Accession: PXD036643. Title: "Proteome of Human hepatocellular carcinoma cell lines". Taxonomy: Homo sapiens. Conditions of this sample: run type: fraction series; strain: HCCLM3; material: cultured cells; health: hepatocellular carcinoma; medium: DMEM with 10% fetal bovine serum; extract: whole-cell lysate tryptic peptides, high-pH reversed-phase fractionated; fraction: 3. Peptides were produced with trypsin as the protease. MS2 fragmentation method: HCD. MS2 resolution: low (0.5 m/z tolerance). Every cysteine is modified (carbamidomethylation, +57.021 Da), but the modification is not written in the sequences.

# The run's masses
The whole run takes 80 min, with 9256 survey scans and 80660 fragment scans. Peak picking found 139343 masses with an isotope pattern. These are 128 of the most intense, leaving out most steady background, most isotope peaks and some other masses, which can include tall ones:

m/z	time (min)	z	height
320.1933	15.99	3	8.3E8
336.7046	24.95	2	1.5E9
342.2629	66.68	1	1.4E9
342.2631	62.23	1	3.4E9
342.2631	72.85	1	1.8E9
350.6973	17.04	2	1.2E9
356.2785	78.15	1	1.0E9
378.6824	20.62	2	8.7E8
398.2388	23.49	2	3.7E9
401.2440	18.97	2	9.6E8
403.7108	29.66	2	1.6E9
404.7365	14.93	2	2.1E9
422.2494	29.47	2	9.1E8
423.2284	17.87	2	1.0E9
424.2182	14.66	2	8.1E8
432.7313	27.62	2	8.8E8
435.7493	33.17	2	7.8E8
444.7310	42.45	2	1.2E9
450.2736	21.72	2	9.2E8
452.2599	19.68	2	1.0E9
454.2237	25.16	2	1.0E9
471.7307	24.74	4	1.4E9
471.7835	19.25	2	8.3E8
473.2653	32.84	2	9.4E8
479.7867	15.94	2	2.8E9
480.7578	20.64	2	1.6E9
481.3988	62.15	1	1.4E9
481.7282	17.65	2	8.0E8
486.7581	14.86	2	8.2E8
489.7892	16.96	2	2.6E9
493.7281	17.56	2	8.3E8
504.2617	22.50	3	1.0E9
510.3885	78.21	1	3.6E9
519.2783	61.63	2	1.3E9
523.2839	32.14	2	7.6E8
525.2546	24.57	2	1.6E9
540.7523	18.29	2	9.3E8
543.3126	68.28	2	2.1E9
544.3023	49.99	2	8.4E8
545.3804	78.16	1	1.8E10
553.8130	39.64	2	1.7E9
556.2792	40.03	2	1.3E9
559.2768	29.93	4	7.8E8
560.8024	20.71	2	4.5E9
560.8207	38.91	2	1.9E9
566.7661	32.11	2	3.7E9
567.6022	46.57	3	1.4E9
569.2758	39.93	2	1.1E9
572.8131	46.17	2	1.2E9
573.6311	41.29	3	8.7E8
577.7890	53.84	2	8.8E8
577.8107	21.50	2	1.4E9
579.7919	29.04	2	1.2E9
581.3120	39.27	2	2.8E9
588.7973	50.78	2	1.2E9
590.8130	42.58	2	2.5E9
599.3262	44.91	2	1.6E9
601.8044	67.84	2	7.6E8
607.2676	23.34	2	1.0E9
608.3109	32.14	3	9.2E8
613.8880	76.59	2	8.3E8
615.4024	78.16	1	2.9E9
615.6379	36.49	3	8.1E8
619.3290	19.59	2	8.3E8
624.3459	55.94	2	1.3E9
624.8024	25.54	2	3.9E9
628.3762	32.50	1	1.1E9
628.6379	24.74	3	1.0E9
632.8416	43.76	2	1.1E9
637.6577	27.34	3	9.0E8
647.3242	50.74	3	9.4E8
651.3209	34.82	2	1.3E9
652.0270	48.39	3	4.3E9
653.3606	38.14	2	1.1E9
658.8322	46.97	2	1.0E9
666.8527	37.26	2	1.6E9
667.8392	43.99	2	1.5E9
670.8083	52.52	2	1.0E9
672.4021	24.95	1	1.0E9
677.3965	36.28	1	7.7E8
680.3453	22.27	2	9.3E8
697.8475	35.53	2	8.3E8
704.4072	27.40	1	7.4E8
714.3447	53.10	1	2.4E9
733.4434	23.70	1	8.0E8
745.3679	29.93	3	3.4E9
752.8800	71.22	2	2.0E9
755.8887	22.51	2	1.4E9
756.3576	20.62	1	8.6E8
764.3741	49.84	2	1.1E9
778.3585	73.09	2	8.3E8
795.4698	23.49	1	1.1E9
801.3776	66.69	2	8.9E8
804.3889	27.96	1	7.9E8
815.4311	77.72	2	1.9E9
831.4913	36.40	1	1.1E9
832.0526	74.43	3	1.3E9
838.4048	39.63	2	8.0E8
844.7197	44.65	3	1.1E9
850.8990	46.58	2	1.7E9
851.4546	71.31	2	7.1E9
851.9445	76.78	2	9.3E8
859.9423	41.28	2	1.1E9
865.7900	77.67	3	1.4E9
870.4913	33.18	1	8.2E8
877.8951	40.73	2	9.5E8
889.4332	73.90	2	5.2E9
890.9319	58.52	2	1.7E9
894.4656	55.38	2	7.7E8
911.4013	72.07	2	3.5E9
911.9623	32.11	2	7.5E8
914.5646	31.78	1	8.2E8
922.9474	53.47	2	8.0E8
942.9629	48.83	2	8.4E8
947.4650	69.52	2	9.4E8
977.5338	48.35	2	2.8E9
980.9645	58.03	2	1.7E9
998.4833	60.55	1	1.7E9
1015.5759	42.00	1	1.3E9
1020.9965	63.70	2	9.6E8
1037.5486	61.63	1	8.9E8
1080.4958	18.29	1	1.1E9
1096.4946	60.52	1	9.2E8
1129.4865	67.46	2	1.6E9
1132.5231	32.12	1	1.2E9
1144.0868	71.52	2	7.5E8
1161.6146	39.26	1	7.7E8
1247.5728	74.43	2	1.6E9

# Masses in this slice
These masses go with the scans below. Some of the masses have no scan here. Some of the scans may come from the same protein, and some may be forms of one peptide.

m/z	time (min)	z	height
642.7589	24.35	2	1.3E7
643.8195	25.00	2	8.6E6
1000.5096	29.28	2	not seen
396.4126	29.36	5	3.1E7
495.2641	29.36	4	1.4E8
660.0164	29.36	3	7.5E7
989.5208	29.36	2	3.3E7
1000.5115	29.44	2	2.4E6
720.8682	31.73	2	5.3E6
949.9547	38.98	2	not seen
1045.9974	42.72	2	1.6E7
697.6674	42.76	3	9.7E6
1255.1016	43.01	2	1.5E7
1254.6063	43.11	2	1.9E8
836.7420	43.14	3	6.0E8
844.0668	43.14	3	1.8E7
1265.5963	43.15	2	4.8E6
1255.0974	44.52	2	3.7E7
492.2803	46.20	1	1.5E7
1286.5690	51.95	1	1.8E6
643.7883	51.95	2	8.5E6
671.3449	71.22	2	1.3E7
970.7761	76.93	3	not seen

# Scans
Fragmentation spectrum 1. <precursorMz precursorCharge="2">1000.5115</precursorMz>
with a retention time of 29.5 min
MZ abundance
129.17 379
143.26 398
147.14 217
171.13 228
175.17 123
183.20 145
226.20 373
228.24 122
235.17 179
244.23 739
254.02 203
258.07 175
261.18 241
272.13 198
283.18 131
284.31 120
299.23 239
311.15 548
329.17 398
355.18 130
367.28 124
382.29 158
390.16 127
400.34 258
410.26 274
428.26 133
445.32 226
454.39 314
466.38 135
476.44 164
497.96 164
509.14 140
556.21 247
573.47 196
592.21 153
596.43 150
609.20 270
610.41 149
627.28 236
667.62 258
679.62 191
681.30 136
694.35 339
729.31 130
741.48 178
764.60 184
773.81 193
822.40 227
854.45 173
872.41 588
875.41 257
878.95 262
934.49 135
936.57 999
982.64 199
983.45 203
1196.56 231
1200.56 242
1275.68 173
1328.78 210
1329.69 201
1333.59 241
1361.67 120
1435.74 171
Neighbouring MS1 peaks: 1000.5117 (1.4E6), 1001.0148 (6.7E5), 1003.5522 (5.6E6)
Assigned peaks:
147.14	y1 +K
454.39	y4 +PLP
171.13	b2 +GI
272.13	b3 +T
329.17	b4 +G
428.26	b5 +V
694.35	b7 +ED[Cation:Na]
822.40	b8 +K
476.44	b9++ +E
1361.67	b12 +SWH
681.30	b12++
878.95	b16++
129.17	y1-H2O
226.20	y2-H2O
311.15	b4-H2O
410.26	b5-H2O
934.49	b9-NH3
143.26	a2
400.34	a5
1196.56	a11
1333.59	a12
244.23	y2 or a3
Candidates, best first:
#1 GITGVEDKESWHGKPLPK with a sodium ion in place of a proton (+21.982 Da) (unlocalised), strong
Source protein: Transketolase (TKT, P29401)

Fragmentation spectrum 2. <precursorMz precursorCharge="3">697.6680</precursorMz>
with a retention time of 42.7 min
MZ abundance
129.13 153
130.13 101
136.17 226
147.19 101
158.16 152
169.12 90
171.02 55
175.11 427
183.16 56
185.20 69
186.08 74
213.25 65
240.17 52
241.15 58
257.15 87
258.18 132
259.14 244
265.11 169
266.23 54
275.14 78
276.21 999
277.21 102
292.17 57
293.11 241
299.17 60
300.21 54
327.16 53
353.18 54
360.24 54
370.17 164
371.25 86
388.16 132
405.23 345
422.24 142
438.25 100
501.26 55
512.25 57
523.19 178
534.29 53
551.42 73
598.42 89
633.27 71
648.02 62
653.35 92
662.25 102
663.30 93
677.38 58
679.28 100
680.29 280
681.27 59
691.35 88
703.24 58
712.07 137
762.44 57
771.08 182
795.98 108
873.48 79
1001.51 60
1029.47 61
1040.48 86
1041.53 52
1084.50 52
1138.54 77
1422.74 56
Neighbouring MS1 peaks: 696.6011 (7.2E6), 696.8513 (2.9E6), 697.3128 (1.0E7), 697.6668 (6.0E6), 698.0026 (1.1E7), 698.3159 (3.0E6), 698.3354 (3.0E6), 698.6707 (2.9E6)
Assigned peaks:
147.19	y1 +K
275.14	y2 +Q
438.25	y3 +Y
551.42	y4 +I
276.21	y4++
1084.50	y8
405.23	y9+++ +Q
1422.74	y11 +PL
712.07	y11++
795.98	y13++ +PA
171.02	b2 +LG
299.17	b3 +Q
501.26	b5 +SD
771.08	b14++
129.13	y1-H2O
257.15	y2-H2O
258.18	y2-NH3
534.29	y4-NH3
136.17	Y immonium
Candidates, best first:
#1 LGQSDPAPLQHQMDIYQK and a sodium ion in place of a proton (+21.982 Da), position not fixed by the fragments, strong
Source protein: Transketolase (TKT, P29401)

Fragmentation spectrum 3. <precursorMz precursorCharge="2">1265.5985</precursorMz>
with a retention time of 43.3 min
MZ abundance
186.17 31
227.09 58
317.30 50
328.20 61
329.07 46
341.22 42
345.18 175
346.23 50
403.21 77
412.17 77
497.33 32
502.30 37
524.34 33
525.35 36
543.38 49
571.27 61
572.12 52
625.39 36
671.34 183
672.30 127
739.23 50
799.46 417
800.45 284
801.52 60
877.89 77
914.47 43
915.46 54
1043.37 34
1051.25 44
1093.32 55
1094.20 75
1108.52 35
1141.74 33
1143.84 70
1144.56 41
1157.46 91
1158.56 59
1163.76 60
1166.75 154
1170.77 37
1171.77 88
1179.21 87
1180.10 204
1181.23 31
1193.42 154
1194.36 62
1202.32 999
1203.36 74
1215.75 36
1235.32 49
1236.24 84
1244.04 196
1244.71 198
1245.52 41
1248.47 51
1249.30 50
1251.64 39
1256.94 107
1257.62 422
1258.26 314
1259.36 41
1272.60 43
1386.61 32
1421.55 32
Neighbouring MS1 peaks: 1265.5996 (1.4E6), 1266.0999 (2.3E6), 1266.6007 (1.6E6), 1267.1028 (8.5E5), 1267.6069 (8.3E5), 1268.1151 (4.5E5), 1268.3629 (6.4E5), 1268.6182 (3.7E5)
Assigned peaks:
403.21	y4
502.30	y5 +V
914.47	y8 +D[Cation:Na]FQ
1043.37	y9 +E
1157.46	y10 +N
1171.77	y20++
345.18	b3 +TSR
571.27	b5 +PE
739.23	b7-NH3
317.30	a3
543.38	a5
1158.56	y10 iso1
Candidates, best first:
#1 TSRPENAIIYNNNEDFQVGQAK plus a sodium ion in place of a proton (+21.982 Da), site not determined, strong
Source protein: Transketolase (TKT, P29401)

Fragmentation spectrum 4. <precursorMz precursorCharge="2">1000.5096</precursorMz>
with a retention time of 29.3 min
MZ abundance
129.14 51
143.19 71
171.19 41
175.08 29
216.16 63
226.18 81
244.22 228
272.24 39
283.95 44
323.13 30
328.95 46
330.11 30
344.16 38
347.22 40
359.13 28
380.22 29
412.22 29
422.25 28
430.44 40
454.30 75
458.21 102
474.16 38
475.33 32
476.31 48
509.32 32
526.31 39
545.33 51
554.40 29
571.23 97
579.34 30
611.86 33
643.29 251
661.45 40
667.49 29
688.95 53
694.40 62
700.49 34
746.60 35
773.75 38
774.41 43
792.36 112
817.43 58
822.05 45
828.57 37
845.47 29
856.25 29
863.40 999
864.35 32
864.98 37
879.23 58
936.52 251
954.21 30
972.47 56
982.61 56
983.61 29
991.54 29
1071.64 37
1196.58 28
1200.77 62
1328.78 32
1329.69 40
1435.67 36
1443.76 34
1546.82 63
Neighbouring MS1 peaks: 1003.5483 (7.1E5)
Assigned peaks: no ion series assigned
Candidates, best first: unidentified

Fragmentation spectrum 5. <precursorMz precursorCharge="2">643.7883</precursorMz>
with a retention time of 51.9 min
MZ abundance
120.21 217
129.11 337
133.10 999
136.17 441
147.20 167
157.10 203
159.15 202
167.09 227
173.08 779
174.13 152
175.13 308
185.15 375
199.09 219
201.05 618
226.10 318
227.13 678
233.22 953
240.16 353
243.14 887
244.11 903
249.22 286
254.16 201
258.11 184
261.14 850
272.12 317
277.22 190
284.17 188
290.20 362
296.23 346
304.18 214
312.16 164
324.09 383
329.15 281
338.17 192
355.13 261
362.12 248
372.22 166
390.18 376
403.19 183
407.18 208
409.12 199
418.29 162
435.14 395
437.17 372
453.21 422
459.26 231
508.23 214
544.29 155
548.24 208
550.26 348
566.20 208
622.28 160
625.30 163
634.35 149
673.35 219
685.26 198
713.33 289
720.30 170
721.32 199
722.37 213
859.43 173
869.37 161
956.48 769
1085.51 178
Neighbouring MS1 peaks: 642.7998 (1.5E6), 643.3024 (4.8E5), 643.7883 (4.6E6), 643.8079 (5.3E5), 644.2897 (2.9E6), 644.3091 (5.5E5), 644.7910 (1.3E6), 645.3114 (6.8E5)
Assigned peaks:
133.10	y1 +N
550.26	b4
713.33	b5 +Y
720.30	y6-NH3
372.22	b3-H2O
233.22	a2
243.14	y2-H2O or b2-H2O
261.14	y2 or b2
390.18	y3 or b3
136.17	Y immonium
Candidates, best first:
#1 FIECYIAEQN, very strong
Source protein: Transketolase (TKT, P29401)

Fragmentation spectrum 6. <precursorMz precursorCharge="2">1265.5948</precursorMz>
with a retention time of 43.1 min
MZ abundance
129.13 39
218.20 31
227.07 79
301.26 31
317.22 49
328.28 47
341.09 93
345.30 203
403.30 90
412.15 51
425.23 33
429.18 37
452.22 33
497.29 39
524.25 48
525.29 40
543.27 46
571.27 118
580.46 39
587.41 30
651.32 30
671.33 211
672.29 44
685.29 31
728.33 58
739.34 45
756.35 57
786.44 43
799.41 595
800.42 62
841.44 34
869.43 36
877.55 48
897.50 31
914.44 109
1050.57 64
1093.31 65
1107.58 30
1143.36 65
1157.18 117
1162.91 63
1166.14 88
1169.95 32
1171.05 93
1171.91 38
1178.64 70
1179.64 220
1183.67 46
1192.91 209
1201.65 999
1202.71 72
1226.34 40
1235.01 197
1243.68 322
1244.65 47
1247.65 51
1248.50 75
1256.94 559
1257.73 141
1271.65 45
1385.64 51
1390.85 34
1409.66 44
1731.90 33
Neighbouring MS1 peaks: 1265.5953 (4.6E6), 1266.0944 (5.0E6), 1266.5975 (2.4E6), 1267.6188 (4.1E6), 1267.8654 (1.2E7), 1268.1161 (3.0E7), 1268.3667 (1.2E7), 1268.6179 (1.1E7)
The same precursor as scan 3 and at about the same time. The peaks in common include that scan's b3, b5, y4 and y8.
Assigned peaks:
218.20	y2 +AK
403.30	y4 +GQ
914.44	y8
1271.65	y11 +NNE
1385.64	y12 +N
345.30	b3 +TSR
571.27	b5 +PE
685.29	b6 +N
756.35	b7 +A
869.43	b8 +I
1192.91	b21++
129.13	y1-H2O
897.50	y8-NH3
425.23	b4-NH3
739.34	b7-NH3
317.22	a3
543.27	a5
728.33	a7
841.44	a8
1157.18	b20++ or y10
1256.94	parent-H2O++
Candidates, best first:
#1 TSRPENAIIYNNNEDFQVGQAK and a sodium ion in place of a proton (+21.982 Da), position not fixed by the fragments, strong
Source protein: Transketolase (TKT, P29401)

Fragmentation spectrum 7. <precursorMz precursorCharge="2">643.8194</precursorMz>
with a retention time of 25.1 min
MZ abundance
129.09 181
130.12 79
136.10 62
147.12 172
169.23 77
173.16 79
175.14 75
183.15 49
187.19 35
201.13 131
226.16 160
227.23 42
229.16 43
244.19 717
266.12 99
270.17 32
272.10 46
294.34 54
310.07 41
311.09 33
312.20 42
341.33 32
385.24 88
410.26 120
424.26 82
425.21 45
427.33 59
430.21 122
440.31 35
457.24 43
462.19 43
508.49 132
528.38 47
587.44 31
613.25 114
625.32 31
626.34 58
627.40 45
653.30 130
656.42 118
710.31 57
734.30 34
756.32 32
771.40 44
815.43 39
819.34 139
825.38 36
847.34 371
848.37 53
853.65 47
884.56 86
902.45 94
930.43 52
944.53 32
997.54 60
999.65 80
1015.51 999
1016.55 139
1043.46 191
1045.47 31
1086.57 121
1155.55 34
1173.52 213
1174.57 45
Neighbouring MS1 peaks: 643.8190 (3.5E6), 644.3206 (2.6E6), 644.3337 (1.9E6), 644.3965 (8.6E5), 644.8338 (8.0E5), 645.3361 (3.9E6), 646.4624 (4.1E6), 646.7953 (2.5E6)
Assigned peaks:
147.12	y1 +K
244.19	y2 +P
440.31	y4 +PV
771.40	y7 +D[Cation:Na]GH
884.56	y8 +L
999.65	y9 +D
1086.57	y10 +S
1173.52	y11 +S
587.44	y11++
201.13	b2 +IS
653.30	b6
710.31	b7 +G
847.34	b8 +H
424.26	b8++
944.53	b9 +P
1043.46	b10 +V
129.09	y1-H2O
226.16	y2-H2O
1155.55	y11-H2O
183.15	b2-H2O
270.17	b3-H2O
385.24	b4-H2O
173.16	a2
625.32	a6
819.34	a8
1015.51	a10
848.37	b8 iso1
1174.57	y11 iso1
Candidates, best first:
#1 ISSDLDGHPVPK and a sodium ion in place of a proton (+21.982 Da), position not fixed by the fragments, strong
Source protein: Transketolase (TKT, P29401)

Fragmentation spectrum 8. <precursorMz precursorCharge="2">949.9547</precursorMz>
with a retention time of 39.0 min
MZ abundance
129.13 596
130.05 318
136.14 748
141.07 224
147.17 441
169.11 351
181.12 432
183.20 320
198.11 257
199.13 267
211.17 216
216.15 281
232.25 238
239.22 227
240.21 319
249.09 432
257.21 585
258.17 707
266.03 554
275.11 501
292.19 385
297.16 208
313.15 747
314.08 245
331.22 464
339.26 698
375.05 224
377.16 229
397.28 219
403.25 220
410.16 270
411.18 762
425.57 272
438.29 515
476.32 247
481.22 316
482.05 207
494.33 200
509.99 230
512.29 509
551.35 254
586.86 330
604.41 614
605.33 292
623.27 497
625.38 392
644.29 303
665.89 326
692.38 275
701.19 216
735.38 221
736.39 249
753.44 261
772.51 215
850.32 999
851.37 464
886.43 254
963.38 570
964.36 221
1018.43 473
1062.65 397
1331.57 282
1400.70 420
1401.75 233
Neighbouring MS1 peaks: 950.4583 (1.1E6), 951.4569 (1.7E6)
Compared with scan 2, the neutral mass is about 192.09 Da lighter. The peaks in common include that scan's y1, y2, y3 and y4.
Assigned peaks:
147.17	y1 +K
275.11	y2 +Q
438.29	y3 +Y
551.35	y4 +I
1062.65	y8
1400.70	y11 +PLQ
701.19	y11++
736.39	y12++ +A
216.15	b2 +QS
331.22	b3 +D
129.13	y1-H2O
257.21	y2-H2O
198.11	b2-H2O
199.13	b2-NH3
313.15	b3-H2O
410.16	b4-H2O
411.18	b4-NH3
481.22	b5-H2O
692.38	b7-NH3
1331.57	b12-NH3
136.14	Y immonium
1401.75	y11 iso1
Candidates, best first:
#1 QSDPAPLQHQMDIYQK, very strong
Source protein: Transketolase (TKT, P29401)

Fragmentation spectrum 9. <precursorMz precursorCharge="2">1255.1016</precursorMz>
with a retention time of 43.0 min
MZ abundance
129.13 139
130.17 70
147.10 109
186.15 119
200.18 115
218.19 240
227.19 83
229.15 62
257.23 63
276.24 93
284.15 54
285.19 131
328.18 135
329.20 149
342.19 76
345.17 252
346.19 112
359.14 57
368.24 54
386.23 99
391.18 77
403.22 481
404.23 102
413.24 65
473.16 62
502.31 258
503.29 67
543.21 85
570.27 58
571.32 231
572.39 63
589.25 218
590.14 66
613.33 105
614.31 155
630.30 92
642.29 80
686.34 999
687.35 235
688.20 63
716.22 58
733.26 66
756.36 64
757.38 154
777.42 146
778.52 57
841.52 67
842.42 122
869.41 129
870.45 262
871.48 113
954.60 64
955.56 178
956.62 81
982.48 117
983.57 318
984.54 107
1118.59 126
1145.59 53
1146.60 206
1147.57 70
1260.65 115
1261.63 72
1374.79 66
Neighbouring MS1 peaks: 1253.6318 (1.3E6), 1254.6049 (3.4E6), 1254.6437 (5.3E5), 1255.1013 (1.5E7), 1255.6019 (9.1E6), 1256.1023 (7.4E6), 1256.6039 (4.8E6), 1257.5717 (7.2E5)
Against scan 6, this peptide measures about 20.99 Da lighter. Shared peaks include that scan's b3, b5, y2 and y4.
Assigned peaks:
147.10	y1 +K
218.19	y2 +A
346.19	y3 +Q
403.22	y4 +G
502.31	y5 +V
630.30	y6 +Q
777.42	y7 +F
345.17	b3 +TSR
571.32	b5 +PE
686.34	b6 +N[Deamidated]
757.38	b7 +A
870.45	b8 +I
983.57	b9 +I
1146.60	b10 +Y
1260.65	b11 +N
1374.79	b12 +N
129.13	y1-H2O
200.18	y2-H2O
329.20	y3-NH3
386.23	y4-NH3
613.33	y6-NH3
842.42	a8
955.56	a9
1118.59	a10
328.18	b3-NH3 or y3-H2O
404.23	y4 iso1
503.29	y5 iso1
572.39	b5 iso1
687.35	b6 iso1
778.52	y7 iso1
871.48	b8 iso1
984.54	b9 iso1
1147.57	b10 iso1
1261.63	b11 iso1
Candidates, best first:
#1 TSRPEN[Deamidated]AIIYNNNEDFQVGQAK, strong
Source protein: Transketolase (TKT, P29401)

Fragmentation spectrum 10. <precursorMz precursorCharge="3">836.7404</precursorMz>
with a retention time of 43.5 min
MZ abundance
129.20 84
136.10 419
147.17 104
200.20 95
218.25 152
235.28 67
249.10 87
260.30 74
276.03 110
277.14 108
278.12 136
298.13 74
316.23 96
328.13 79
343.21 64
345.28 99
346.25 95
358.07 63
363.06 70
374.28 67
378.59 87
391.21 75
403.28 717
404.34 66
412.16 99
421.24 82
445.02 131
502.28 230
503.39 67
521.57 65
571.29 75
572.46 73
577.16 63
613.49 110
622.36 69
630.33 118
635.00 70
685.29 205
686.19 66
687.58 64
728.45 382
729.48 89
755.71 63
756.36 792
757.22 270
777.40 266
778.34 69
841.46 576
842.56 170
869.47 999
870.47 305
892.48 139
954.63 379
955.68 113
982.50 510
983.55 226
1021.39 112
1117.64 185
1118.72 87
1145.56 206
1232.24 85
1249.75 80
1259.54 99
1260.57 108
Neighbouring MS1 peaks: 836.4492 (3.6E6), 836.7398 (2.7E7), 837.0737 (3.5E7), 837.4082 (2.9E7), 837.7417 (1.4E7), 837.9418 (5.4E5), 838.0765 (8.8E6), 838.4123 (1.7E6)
Compared with scan 9, this peptide measures about 0.99 Da lighter. Recurring here: scan 9's b3, b5, y1, y2, y4, y5, y6 and y7.
Assigned peaks:
147.17	y1 +K
218.25	y2 +A
403.28	y4 +GQ
502.28	y5 +V
630.33	y6 +Q
777.40	y7 +F
892.48	y8 +D
1021.39	y9 +E
345.28	b3 +TSR
571.29	b5 +PE
685.29	b6 +N
343.21	b6++
756.36	b7 +A
378.59	b7++
869.47	b8 +I
982.50	b9 +I
1145.56	b10 +Y
1259.54	b11 +N
687.58	b12++ +N
200.20	y2-H2O
841.46	a8
136.10	Y immonium
404.34	y4 iso1
503.39	y5 iso1
686.19	b6 iso1
757.22	b7 iso1
778.34	y7 iso1
870.47	b8 iso1
983.55	b9 iso1
Candidates, best first:
#1 TSRPENAIIYNNNEDFQVGQAK, very strong
Source protein: Transketolase (TKT, P29401)

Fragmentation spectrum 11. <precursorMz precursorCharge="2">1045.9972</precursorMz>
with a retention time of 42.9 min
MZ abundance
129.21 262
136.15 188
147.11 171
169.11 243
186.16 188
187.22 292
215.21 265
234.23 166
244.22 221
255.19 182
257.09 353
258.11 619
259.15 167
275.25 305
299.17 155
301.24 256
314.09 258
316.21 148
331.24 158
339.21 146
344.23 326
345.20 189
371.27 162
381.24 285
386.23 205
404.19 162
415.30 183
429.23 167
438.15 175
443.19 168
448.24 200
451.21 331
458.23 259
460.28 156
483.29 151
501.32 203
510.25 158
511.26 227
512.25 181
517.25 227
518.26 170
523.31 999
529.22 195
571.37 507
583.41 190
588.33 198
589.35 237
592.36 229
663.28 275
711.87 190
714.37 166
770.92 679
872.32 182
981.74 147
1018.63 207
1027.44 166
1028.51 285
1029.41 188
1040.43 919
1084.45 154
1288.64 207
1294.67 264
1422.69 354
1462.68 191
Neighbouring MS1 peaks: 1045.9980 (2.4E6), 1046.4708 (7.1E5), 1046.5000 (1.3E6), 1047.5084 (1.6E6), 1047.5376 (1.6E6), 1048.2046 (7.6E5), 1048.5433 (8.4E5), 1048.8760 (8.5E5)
Assigned peaks: no ion series assigned
Candidates, best first: unknown

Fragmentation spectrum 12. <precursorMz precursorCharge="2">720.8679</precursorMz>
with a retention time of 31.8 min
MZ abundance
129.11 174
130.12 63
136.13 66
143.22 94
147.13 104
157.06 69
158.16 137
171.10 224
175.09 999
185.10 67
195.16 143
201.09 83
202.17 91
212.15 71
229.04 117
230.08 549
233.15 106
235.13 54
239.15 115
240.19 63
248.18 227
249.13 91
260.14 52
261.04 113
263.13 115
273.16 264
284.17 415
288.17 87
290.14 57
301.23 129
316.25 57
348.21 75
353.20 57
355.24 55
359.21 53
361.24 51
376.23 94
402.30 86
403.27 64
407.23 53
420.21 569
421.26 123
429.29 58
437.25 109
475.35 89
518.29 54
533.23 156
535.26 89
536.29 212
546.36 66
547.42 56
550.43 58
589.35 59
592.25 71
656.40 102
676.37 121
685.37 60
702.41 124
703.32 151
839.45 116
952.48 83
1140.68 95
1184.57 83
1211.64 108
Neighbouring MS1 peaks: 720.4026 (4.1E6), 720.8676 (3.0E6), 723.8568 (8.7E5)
Assigned peaks:
147.13	y1 +K
248.18	y2 +T
361.24	y3 +I
475.35	y4 +N
589.35	y5 +N
676.37	y6 +S
839.45	y7 +Y
420.21	y7++
952.48	y8 +L
1140.68	y10 +ST
1211.64	y11 +A
230.08	b2 +TQ
301.23	b3 +A
129.11	y1-H2O
518.29	y9-H2O++
212.15	b2-H2O
284.17	b3-NH3
202.17	a2
273.16	a3
136.13	Y immonium
Candidates, best first:
#1 TQASTLYSNNITK, very strong
Source protein: NAD(P) transhydrogenase, mitochondrial (NNT, Q13423)

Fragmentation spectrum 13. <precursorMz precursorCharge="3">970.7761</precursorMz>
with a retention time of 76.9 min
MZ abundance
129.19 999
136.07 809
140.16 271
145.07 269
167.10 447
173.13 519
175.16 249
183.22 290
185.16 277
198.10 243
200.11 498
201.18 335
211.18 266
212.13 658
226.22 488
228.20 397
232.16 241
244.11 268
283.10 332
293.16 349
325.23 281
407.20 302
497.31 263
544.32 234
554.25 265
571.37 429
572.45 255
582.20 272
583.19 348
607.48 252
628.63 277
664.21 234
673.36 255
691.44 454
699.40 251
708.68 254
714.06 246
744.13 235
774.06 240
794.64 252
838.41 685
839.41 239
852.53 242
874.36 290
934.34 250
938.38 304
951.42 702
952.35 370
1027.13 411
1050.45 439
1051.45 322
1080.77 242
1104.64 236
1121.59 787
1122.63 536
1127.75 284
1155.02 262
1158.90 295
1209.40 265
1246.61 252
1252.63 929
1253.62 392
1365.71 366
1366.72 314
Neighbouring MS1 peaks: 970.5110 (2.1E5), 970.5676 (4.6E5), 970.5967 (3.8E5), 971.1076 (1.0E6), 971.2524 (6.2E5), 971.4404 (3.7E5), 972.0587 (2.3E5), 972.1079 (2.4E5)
Assigned peaks:
175.16	y1 +R
407.20	y3 +TM
544.32	y4 +H
691.44	y5 +F
838.41	y6 +F
951.42	y7 +L
1050.45	y8 +V
1121.59	y9 +A
1252.63	y10 +M
1365.71	y11 +I
173.13	b2 +TA
244.11	b3 +A
582.20	b7
708.68	b15++
1104.64	y9-NH3
283.10	b4-H2O
664.21	b14-H2O++
145.07	a2
554.25	a7
628.63	y16+++ or b13-H2O++
673.36	b14++ or y5-H2O
952.35	y7 iso1
1051.45	y8 iso1
1122.63	y9 iso1
1253.62	y10 iso1
1366.72	y11 iso1
Candidates, best first:
#1 TAAGSGHPTSCCSAAEIMAVLFFHTMR, very strong
Source protein: Transketolase (TKT, P29401)

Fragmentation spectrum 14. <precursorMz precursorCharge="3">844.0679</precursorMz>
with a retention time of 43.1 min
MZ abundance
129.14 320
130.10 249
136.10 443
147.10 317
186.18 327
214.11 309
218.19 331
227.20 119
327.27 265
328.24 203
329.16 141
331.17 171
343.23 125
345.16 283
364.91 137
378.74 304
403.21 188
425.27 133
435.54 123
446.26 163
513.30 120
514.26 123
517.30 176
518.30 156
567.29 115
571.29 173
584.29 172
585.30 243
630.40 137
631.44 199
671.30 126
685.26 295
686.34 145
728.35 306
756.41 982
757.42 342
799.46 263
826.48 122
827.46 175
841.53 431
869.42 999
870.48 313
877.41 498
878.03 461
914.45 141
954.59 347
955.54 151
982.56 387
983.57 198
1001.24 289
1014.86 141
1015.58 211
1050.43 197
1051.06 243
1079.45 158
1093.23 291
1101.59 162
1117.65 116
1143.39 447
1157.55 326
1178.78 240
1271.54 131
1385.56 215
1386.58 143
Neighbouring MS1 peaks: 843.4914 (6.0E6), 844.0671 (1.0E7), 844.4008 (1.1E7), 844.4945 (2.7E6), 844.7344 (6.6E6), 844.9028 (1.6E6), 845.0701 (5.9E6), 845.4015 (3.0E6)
The same neutral mass as scan 3, in a different charge state and at about the same time. A modification may sit on another residue here, which would move the fragments between the two sites. Shared peaks include scan 3's b3, b5, y4 and y10.
Assigned peaks:
147.10	y1 +K
218.19	y2 +A
403.21	y4 +GQ
630.40	y6 +QV
1157.55	y10
1271.54	y11 +N
1385.56	y12 +N
345.16	b3 +TSR
571.29	b5 +PE
685.26	b6 +N
343.23	b6++
756.41	b7 +A
378.74	b7++
869.42	b8 +I
435.54	b8++
982.56	b9 +I
877.41	b15++
1014.86	b17++ +FQ
1093.23	b19++ +VG
129.14	y1-H2O
914.45	y16-H2O++
327.27	b3-H2O
425.27	b4-NH3
728.35	a7
1117.65	a10
136.10	Y immonium
686.34	b6 iso1
757.42	b7 iso1
870.48	b8 iso1
983.57	b9 iso1
1386.58	y12 iso1
Candidates, best first:
#1 TSRPENAIIYNNNEDFQVGQAK with a sodium ion in place of a proton (+21.982 Da); the site is not settled, strong
Source protein: Transketolase (TKT, P29401)

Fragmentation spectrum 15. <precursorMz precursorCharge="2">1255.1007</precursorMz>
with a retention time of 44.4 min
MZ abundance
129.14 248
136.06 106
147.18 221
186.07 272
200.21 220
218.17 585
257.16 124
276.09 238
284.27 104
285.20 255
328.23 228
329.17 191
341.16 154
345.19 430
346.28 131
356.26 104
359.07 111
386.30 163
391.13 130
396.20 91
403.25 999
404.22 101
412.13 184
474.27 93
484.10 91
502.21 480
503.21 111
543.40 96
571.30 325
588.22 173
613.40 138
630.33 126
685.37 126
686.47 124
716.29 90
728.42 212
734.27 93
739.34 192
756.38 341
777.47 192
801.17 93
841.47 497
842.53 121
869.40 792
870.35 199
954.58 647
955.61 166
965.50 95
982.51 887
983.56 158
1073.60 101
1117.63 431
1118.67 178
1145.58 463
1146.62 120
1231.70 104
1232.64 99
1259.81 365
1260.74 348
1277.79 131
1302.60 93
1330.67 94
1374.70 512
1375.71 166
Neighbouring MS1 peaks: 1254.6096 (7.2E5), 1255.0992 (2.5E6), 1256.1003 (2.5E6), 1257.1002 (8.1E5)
The same precursor as scan 9. A modification may sit on another residue here, which would move the fragments between the two sites. Shared peaks include that scan's b5, b12, y1, y2, y4, y5, y6 and y7.
Assigned peaks:
147.18	y1 +K
218.17	y2 +A
403.25	y4 +GQ
502.21	y5 +V
630.33	y6 +Q
777.47	y7 +F
345.19	b3 +TSR
571.30	b5 +PE
685.37	b6 +N
756.38	b7 +A
869.40	b8 +I
982.51	b9 +I
1145.58	b10 +Y
1374.70	b12 +N[Deamidated]N
129.14	y1-H2O
200.21	y2-H2O
386.30	y4-NH3
613.40	y6-NH3
739.34	b7-NH3
965.50	b9-NH3
543.40	a5
728.42	a7
841.47	a8
954.58	a9
1117.63	a10
328.23	y3-H2O or b3-NH3
136.06	Y immonium
404.22	y4 iso1
503.21	y5 iso1
870.35	b8 iso1
983.56	b9 iso1
1146.62	b10 iso1
1375.71	b12 iso1
Candidates, best first:
#1 TSRPENAIIYN[Deamidated]NNEDFQVGQAK, weak
#2 TSRPENAIIYNN[Deamidated]NEDFQVGQAK, very weak
Localization is not certain.
Source protein: Transketolase (TKT, P29401)

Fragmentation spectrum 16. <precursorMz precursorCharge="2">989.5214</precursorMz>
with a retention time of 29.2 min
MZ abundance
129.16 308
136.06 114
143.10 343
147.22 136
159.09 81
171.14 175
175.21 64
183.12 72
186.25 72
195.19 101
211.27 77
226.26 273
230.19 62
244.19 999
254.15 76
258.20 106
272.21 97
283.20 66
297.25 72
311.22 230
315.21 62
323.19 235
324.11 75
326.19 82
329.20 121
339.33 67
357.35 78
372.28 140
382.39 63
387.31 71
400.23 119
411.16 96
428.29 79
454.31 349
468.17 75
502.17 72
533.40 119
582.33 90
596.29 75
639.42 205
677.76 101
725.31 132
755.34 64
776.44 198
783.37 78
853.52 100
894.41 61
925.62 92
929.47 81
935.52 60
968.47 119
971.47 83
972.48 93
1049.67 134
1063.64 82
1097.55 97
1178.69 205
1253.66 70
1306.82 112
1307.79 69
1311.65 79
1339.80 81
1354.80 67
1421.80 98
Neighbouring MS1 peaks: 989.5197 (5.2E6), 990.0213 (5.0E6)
Relative to scan 1, this peptide measures about 21.98 Da lighter. The peaks in common include scan 1's b2, b3, b4, b5, y1 and y4. Shifted by that mass: that scan's b12 to 1339.80.
Assigned peaks:
147.22	y1 +K
357.35	y3 +LP
454.31	y4 +P
582.33	y5 +K
639.42	y6 +G
776.44	y7 +H
1049.67	y9 +SW
1178.69	y10 +E
1306.82	y11 +K
1421.80	y12 +D
171.14	b2 +GI
272.21	b3 +T
329.20	b4 +G
428.29	b5 +V
929.47	b9
1339.80	b12 +SWH
129.16	y1-H2O
226.26	y2-H2O
339.33	y3-H2O
254.15	b3-H2O
311.22	b4-H2O
783.37	b8-NH3
143.10	a2
400.23	a5
1311.65	a12
244.19	y2 or a3
159.09	W immonium
1307.79	y11 iso1
Candidates, best first:
#1 GITGVEDKESWHGKPLPK, very strong
Source protein: Transketolase (TKT, P29401)

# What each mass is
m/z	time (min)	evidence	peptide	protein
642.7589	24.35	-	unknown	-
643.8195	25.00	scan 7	ISSDLDGHPVPK with a sodium ion in place of a proton (+21.982 Da); the site is not settled	TKT
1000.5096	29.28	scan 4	unknown	-
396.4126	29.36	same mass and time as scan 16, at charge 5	GITGVEDKESWHGKPLPK	TKT
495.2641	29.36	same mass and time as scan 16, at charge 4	GITGVEDKESWHGKPLPK	TKT
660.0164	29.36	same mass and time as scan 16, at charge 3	GITGVEDKESWHGKPLPK	TKT
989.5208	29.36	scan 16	GITGVEDKESWHGKPLPK	TKT
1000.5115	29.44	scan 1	GITGVEDKESWHGKPLPK, carrying a sodium ion in place of a proton (+21.982 Da) at an undetermined site	TKT
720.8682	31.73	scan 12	TQASTLYSNNITK	NNT
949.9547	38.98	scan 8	QSDPAPLQHQMDIYQK	TKT
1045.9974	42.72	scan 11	unknown	-
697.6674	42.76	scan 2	LGQSDPAPLQHQMDIYQK + a sodium ion in place of a proton (+21.982 Da) (site open)	TKT
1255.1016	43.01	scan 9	TSRPEN[Deamidated]AIIYNNNEDFQVGQAK	TKT
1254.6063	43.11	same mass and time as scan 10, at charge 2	TSRPENAIIYNNNEDFQVGQAK	TKT
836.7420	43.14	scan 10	TSRPENAIIYNNNEDFQVGQAK	TKT
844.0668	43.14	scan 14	TSRPENAIIYNNNEDFQVGQAK, carrying a sodium ion in place of a proton (+21.982 Da) at an undetermined site	TKT
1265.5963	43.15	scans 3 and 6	TSRPENAIIYNNNEDFQVGQAK plus a sodium ion in place of a proton (+21.982 Da), site not determined	TKT
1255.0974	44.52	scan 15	TSRPENAIIYN[Deamidated]NNEDFQVGQAK (site uncertain)	TKT
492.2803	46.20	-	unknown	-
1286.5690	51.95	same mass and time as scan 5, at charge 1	FIECYIAEQN	TKT
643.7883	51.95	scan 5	FIECYIAEQN	TKT
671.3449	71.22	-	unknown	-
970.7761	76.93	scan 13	TAAGSGHPTSCCSAAEIMAVLFFHTMR	TKT

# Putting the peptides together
- Scans 1, 2, 3, 5, 6, 7, 8, 9, 10, 13, 14, 15 and 16: 7 peptides of Transketolase (TKT, P29401). These scans cover residues 31-57, 103-114, 187-204, 247-264, 359-368 and 472-493 of its 623 residues.